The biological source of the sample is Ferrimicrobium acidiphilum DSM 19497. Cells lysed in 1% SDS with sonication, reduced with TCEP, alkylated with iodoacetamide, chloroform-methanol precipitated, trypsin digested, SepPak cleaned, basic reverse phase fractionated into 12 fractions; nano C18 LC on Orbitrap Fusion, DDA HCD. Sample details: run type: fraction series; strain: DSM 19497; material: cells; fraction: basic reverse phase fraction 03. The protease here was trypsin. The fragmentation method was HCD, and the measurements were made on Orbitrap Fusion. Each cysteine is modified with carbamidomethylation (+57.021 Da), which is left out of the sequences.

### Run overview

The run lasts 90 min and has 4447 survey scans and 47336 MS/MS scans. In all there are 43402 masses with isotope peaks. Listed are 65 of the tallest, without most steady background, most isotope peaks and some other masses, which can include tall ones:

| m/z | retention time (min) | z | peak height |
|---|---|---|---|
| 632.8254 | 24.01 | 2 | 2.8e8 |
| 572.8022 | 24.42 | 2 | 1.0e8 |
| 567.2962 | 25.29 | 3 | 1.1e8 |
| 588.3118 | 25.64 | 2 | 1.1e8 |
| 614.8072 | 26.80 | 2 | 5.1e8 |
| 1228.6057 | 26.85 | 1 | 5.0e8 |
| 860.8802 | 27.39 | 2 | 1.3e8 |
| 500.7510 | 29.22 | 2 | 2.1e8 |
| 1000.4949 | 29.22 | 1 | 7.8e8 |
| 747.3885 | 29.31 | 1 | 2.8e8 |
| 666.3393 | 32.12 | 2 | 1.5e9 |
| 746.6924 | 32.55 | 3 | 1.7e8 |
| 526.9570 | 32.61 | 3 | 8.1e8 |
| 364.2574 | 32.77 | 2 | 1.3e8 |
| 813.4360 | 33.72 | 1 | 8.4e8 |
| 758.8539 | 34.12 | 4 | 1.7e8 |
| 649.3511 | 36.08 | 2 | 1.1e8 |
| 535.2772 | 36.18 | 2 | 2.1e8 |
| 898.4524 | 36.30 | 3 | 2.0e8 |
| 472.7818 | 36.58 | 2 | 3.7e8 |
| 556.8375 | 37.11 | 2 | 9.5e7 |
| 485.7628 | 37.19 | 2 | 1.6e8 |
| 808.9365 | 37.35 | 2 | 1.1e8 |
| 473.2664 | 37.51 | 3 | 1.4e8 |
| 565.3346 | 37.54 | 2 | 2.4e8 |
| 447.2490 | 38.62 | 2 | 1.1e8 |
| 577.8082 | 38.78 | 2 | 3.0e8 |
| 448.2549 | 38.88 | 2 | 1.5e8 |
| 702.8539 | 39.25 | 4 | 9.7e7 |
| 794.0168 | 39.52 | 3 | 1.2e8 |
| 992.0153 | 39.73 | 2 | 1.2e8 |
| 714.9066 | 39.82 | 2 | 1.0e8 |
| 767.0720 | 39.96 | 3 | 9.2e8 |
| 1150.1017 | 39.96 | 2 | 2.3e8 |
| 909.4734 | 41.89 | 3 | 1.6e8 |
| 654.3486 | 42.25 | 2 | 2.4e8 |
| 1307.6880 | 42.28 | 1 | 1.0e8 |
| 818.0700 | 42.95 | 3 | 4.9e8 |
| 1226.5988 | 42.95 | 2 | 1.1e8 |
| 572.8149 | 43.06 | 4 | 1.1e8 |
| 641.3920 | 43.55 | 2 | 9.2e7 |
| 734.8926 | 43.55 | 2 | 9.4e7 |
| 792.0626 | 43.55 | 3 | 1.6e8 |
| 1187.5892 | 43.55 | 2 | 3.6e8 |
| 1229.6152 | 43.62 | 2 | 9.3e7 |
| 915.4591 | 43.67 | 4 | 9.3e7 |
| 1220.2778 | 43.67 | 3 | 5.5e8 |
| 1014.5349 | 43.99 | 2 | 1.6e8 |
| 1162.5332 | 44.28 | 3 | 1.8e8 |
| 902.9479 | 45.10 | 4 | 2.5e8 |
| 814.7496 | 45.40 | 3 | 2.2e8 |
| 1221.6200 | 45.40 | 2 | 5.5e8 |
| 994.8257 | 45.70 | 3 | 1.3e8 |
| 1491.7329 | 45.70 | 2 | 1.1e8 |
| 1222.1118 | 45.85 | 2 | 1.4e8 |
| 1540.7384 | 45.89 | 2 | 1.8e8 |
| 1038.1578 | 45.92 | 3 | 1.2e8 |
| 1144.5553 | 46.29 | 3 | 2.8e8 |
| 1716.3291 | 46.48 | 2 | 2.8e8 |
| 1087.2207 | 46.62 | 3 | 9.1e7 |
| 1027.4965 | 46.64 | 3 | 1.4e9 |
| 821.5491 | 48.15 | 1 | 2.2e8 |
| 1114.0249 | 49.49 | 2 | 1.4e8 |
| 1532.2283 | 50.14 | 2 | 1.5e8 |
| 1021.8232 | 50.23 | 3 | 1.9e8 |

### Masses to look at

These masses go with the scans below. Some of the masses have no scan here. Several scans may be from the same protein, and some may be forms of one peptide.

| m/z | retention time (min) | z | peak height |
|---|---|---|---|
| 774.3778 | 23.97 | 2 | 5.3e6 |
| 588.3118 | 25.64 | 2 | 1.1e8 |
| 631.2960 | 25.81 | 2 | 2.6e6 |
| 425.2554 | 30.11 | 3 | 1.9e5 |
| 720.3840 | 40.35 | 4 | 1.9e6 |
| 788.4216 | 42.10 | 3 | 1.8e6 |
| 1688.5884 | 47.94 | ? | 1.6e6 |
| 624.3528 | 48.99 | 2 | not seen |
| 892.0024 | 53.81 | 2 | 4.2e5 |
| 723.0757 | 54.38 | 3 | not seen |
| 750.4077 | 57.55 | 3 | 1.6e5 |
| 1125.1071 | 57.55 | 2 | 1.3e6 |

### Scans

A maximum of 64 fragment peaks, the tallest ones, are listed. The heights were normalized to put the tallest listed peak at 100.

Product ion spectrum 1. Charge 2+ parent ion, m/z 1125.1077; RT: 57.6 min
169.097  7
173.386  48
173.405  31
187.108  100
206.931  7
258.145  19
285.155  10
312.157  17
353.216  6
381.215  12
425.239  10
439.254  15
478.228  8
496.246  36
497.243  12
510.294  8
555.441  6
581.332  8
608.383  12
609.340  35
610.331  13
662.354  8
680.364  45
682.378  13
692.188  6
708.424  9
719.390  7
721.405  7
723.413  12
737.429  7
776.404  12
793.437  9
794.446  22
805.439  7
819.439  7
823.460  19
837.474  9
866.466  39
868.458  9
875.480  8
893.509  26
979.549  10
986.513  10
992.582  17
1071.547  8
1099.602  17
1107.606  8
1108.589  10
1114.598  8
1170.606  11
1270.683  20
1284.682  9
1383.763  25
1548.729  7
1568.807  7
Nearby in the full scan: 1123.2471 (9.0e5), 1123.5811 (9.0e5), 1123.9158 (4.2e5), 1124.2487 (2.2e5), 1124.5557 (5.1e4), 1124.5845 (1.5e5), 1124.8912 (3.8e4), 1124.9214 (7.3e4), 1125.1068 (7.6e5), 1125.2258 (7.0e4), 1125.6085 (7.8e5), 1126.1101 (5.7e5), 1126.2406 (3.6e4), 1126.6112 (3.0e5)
Potential peptides: {"GVQPLLDAVVDYLPSPVDIAPA": "secure"}
Source protein: Elongation factor G (fusA2, A0A0D8FXL9)
Peak assignments: y2-H2O 169.097 | y2 187.108 | y3 258.145 | b3 285.155 | internal-PVD 312.157 | internal-PSPV 381.215 | internal-PVDI 425.239 | internal-PLLD 439.254 | internal-PLLDA 510.294 | b6 608.383 | y7 682.378 | b7 723.413 | b8 794.446 | y9 866.466 | b9 893.509 | y10 979.549 | b10 992.582 | b11 1107.606 | b12 1270.683 | b13 1383.763

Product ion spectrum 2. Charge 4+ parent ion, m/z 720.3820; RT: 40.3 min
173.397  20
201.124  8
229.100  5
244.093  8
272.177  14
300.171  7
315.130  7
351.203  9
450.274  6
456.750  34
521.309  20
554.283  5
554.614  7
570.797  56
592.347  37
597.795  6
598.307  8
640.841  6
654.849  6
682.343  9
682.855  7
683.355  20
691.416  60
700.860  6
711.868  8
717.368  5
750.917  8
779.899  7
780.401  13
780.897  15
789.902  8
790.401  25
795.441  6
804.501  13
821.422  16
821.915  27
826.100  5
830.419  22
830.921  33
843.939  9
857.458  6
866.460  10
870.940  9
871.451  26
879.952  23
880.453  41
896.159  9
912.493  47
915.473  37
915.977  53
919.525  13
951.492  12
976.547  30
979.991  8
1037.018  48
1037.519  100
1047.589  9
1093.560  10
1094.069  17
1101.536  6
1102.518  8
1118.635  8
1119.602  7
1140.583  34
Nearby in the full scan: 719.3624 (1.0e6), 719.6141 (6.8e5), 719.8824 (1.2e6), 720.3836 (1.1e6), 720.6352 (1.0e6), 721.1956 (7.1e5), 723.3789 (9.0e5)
Potential peptides: {"ILLMHANHREDIDTVAAGDIVAAVGFK selected as M+2": "probable"}
Source protein: Elongation factor G (fusA2, A0A0D8FXL9)
Peak assignments: internal-TV 201.124 | internal-AGD 244.093 | internal-AAGD 315.130 | y3 351.203 | y4 450.274 | b8-H2O(2+) 456.750 | y5 521.309 | y6 592.347 | y7 691.416 | b13(2+) 779.899 | b13(2+) isotope 780.401 | b13(2+) 2nd isotope 780.897 | y8 804.501 | b14-H2O(2+) 821.422 | b14-NH3(2+) 821.915 | b14(2+) 830.419 | b14(2+) isotope 830.921 | b15-H2O(2+) 870.940 | b15-NH3(2+) 871.451 | b15(2+) 879.952 | b15(2+) isotope 880.453 | b8-H2O 912.493 | b16(2+) 915.473 | b16(2+) isotope 915.977 | y9 919.525 | y10 976.547 | b19(2+) 1037.018 | b19(2+) isotope 1037.519 | y11 1047.589 | b20(2+) 1093.560 | b20(2+) isotope 1094.069 | y12 1118.635

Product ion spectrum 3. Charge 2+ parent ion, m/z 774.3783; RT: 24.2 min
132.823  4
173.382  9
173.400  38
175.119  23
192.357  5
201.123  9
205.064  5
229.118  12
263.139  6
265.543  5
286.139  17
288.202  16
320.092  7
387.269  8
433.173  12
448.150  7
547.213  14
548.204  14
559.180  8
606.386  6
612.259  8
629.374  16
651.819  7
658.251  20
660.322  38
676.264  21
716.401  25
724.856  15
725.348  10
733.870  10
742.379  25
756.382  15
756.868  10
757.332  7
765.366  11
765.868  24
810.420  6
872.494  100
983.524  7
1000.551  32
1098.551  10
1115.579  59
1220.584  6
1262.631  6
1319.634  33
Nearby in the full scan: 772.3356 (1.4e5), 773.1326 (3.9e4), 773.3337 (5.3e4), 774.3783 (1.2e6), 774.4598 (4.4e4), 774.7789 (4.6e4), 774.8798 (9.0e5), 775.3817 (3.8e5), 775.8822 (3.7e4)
Potential peptides: {"VEGM[+15.9949]DQVGSNQVIR": "secure"}
Source protein: Elongation factor G (fusA2, A0A0D8FXL9)
Peak assignments: y1 175.119 | a2 201.123 | internal-GM[+15.9949] 205.064 | b2 229.118 | b3 286.139 | y2 288.202 | internal-GM[+15.9949]D 320.092 | y3 387.269 | b4 433.173 | internal-GM[+15.9949]DQ 448.150 | b5 548.204 | b6-CH4SO 612.259 | y5 629.374 | b6-H2O 658.251 | y12(2+) 660.322 | b6 676.264 | y6 716.401 | precursor-CH4SO(2+) 742.379 | precursor-H2O(2+) 765.366 | precursor-NH3(2+) 765.868 | y8 872.494 | y9-NH3 983.524 | y9 1000.551 | y10-NH3 1098.551 | y10 1115.579 | y12 1319.634

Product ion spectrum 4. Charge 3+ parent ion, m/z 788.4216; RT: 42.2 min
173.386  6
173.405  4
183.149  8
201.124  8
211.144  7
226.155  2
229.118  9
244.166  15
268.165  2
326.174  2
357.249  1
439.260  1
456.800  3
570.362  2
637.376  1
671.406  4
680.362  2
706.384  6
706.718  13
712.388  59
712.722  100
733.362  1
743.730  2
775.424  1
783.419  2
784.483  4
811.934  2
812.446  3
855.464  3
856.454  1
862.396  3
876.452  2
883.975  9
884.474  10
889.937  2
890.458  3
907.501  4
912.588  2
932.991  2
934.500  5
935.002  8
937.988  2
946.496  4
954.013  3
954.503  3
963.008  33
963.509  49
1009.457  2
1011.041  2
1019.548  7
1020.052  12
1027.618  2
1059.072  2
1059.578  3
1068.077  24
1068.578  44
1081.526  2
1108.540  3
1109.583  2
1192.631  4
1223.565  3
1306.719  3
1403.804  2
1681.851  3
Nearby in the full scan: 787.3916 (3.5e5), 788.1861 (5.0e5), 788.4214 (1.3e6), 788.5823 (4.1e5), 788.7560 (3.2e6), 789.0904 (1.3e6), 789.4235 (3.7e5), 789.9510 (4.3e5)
Potential peptides: {"VEPLGTGSGYEFVDKITGGVIPK": "secure"}
Source protein: Elongation factor G (fusA2, A0A0D8FXL9)
Peak assignments: a2 201.124 | y2-H2O 226.155 | b2 229.118 | y2 244.166 | internal-PLG 268.165 | b3 326.174 | y3 357.249 | b4 439.260 | y9(2+) 456.800 | y6 570.362 | y12(2+) 637.376 | y7 671.406 | y21(3+) 712.388 | y21(3+) isotope 712.722 | y14(2+) 783.419 | y8 784.483 | y15(2+) 811.934 | y16(2+) 855.464 | y17(2+) 883.975 | y17(2+) isotope 884.474 | y9 912.588 | y18(2+) 934.500 | y18(2+) isotope 935.002 | y19-H2O(2+) 954.013 | y19-NH3(2+) 954.503 | y19(2+) 963.008 | y19(2+) isotope 963.509 | y20-NH3(2+) 1011.041 | y20(2+) 1019.548 | y20(2+) isotope 1020.052 | y10 1027.618 | y21-H2O(2+) 1059.072 | y21-NH3(2+) 1059.578 | y21(2+) 1068.077 | y21(2+) isotope 1068.578

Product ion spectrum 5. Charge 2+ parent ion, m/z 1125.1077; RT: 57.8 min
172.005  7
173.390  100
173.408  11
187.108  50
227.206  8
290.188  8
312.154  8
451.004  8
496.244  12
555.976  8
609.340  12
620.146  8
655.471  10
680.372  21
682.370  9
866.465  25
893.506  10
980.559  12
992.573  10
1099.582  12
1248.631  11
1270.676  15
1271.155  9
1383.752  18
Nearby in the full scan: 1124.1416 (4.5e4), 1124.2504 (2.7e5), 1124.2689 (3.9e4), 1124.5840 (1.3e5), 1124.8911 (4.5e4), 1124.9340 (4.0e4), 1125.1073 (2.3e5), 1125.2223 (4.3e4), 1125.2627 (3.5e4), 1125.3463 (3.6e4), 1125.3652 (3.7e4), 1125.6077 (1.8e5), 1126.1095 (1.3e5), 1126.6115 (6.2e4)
The same precursor as scan 1 and at about the same time. Recurring here: that scan's b9, b10, b12, b13, y2, y7 and y9.
Potential peptides: {"GVQPLLDAVVDYLPSPVDIAPA": "probable"}
Source protein: Elongation factor G (fusA2, A0A0D8FXL9)
Peak assignments: y2 187.108 | internal-PVD 312.154 | internal-PSPVD 496.244 | y7 682.370 | y9 866.465 | b9 893.506 | b10 992.573 | b12 1270.676 | b13 1383.752

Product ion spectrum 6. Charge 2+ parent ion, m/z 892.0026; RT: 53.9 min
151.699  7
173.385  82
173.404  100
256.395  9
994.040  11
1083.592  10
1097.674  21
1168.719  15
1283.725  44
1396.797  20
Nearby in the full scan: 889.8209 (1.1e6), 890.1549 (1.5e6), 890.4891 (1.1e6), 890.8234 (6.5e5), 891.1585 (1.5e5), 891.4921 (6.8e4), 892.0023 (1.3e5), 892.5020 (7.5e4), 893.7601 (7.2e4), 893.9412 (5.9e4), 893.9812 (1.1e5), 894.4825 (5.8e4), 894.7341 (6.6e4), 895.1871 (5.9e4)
Potential peptides: {"GESLLDADAVLQLLVAR": "probable"}
Source protein: DNA-directed DNA polymerase (FEAC_14310, A0A0D8FV29)
Peak assignments: y10 1097.674 | y11 1168.719 | y12 1283.725 | y13 1396.797

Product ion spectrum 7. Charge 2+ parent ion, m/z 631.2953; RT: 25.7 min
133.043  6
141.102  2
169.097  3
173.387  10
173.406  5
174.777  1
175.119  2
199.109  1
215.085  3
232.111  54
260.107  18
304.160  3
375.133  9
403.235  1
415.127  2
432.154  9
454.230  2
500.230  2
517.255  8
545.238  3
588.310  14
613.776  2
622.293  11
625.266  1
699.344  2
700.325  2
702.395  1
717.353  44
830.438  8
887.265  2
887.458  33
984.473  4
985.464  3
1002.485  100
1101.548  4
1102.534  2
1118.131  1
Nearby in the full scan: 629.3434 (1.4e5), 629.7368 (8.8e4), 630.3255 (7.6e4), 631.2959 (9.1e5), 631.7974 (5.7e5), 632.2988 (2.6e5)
Potential peptides: {"CVN[+0.9840]GIEANVER": "secure"}
Source protein: Fumarate hydratase class II (fumC, A0A0D8FX52)
Peak assignments: a1 133.043 | y1 175.119 | a2 232.111 | b2 260.107 | y2 304.160 | b3 375.133 | b4-NH3 415.127 | b4 432.154 | b5 545.238 | y5 588.310 | precursor-H2O(2+) 622.293 | y6-H2O 699.344 | y6-NH3 700.325 | y6 717.353 | y7 830.438 | y8 887.458 | y9-H2O 984.473 | y9-NH3 985.464 | y9 1002.485 | y10 1101.548

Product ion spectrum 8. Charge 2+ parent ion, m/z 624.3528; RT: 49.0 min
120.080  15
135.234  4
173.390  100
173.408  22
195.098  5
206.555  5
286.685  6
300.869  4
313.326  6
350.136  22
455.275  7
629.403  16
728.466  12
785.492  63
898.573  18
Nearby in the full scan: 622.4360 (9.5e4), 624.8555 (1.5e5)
Potential peptides: {"SDFLGVIDLLR": "probable"}
Source protein: Elongation factor G (fusA2, A0A0D8FXL9)
Peak assignments: imm. F 120.080 | b3 350.136 | y5 629.403 | y6 728.466 | y7 785.492 | y8 898.573

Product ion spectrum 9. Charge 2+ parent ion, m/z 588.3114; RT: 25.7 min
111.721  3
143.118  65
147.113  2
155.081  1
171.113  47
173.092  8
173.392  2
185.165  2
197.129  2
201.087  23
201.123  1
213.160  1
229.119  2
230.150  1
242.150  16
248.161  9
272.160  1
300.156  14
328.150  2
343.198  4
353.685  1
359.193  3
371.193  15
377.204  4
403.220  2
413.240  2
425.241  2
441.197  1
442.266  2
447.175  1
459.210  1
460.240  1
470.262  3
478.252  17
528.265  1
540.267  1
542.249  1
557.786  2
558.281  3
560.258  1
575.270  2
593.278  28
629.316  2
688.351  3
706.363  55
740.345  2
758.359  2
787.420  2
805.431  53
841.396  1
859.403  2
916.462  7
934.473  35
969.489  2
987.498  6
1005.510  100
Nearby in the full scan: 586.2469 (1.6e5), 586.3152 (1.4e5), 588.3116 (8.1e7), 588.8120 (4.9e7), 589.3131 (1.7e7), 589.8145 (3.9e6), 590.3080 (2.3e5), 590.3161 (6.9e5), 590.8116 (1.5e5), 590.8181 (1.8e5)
Potential peptides: no reliable match

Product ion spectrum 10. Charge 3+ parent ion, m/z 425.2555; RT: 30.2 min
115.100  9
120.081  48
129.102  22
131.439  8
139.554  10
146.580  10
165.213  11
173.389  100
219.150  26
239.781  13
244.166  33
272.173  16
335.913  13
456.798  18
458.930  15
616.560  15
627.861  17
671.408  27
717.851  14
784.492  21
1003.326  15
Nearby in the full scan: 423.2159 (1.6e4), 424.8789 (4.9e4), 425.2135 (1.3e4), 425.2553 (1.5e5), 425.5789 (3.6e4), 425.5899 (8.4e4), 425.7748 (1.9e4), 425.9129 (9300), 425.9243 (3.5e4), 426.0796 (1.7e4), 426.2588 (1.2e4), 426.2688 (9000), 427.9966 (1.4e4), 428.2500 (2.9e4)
Against scan 4, the neutral mass is about 1089.50 Da lighter. The peaks in common include scan 4's y2, y7, y8 and y9(2+).
Potential peptides: {"FVDKITGGVIPK": "probable"}
Source protein: Elongation factor G (fusA2, A0A0D8FXL9)
Peak assignments: imm. F 120.081 | y1-H2O 129.102 | a2 219.150 | y2 244.166 | y9(2+) 456.798 | y7 671.408 | y8 784.492

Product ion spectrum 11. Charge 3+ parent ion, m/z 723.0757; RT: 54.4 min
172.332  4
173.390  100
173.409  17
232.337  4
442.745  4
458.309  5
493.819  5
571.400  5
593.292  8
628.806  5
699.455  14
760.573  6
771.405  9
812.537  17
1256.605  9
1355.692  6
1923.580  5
Potential peptides: {"DLRGESLLDADAVLQLLVAR": "probable"}
Source protein: DNA-directed DNA polymerase (FEAC_14310, A0A0D8FV29)
Peak assignments: b8(2+) 442.745 | y4 458.309 | y5 571.400 | b11(2+) 593.292 | b12(2+) 628.806 | y6 699.455 | b7 771.405 | y7 812.537 | b12 1256.605 | b13 1355.692

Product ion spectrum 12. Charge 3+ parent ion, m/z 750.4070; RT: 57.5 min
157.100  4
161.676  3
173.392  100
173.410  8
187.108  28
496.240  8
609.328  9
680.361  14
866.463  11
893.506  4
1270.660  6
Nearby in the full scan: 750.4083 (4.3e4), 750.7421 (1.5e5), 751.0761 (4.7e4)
Same neutral mass as scan 1, at another charge and at about the same time. The peaks in common include that scan's b9, b12, y2 and y9.
Potential peptides: {"GVQPLLDAVVDYLPSPVDIAPA": "uncertain"}
Source protein: Elongation factor G (fusA2, A0A0D8FXL9), if the peptide is right
Peak assignments: b2 157.100 | y2 187.108 | internal-PSPVD 496.240 | internal-PSPVDI 609.328 | y9 866.463 | b9 893.506 | b12 1270.660

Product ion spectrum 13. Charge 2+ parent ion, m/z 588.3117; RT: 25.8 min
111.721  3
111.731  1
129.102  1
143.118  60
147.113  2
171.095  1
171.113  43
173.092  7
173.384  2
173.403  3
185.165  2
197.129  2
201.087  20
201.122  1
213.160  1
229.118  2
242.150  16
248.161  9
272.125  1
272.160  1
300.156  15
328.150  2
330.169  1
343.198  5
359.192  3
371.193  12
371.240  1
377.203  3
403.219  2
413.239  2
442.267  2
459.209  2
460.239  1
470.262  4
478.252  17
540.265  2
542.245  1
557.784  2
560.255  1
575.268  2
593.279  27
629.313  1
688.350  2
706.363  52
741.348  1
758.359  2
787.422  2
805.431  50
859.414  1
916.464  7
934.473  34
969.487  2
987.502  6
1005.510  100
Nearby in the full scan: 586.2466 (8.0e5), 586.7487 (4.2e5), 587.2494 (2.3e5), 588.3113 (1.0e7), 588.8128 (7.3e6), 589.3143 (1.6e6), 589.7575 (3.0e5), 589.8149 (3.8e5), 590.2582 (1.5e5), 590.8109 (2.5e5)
Potential peptides: no peptide assigned

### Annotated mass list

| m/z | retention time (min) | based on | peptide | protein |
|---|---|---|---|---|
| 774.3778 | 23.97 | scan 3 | VEGM[+15.9949]DQVGSNQVIR | fusA2 |
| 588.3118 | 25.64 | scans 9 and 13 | unknown | - |
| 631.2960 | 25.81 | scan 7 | CVN[+0.9840]GIEANVER | fumC |
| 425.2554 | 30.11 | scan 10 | FVDKITGGVIPK | fusA2 |
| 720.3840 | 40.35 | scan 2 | ILLMHANHREDIDTVAAGDIVAAVGFK selected as M+2 | fusA2 |
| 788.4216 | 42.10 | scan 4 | VEPLGTGSGYEFVDKITGGVIPK | fusA2 |
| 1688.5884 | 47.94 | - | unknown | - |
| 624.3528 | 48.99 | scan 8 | SDFLGVIDLLR | fusA2 |
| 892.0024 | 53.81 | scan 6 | GESLLDADAVLQLLVAR | DNA-directed DNA polymerase (A0A0D8FV29) |
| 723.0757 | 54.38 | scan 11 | DLRGESLLDADAVLQLLVAR | DNA-directed DNA polymerase (A0A0D8FV29) |
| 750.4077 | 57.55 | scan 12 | GVQPLLDAVVDYLPSPVDIAPA (uncertain) | fusA2, if the peptide is right |
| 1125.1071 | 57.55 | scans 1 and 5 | GVQPLLDAVVDYLPSPVDIAPA | fusA2 |

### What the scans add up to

- Scans 1, 2, 3, 4, 5, 8 and 10: 6 peptides of Elongation factor G (fusA2, A0A0D8FXL9). These scans cover residues 172-182, 268-289, 356-382, 515-537 and 632-645 of its 695 residues. Scan 12 may belong here too.
- Scans 6 and 11: 2 peptides of DNA-directed DNA polymerase (FEAC_14310, A0A0D8FV29). These scans cover residues 295-314 of its 321 residues.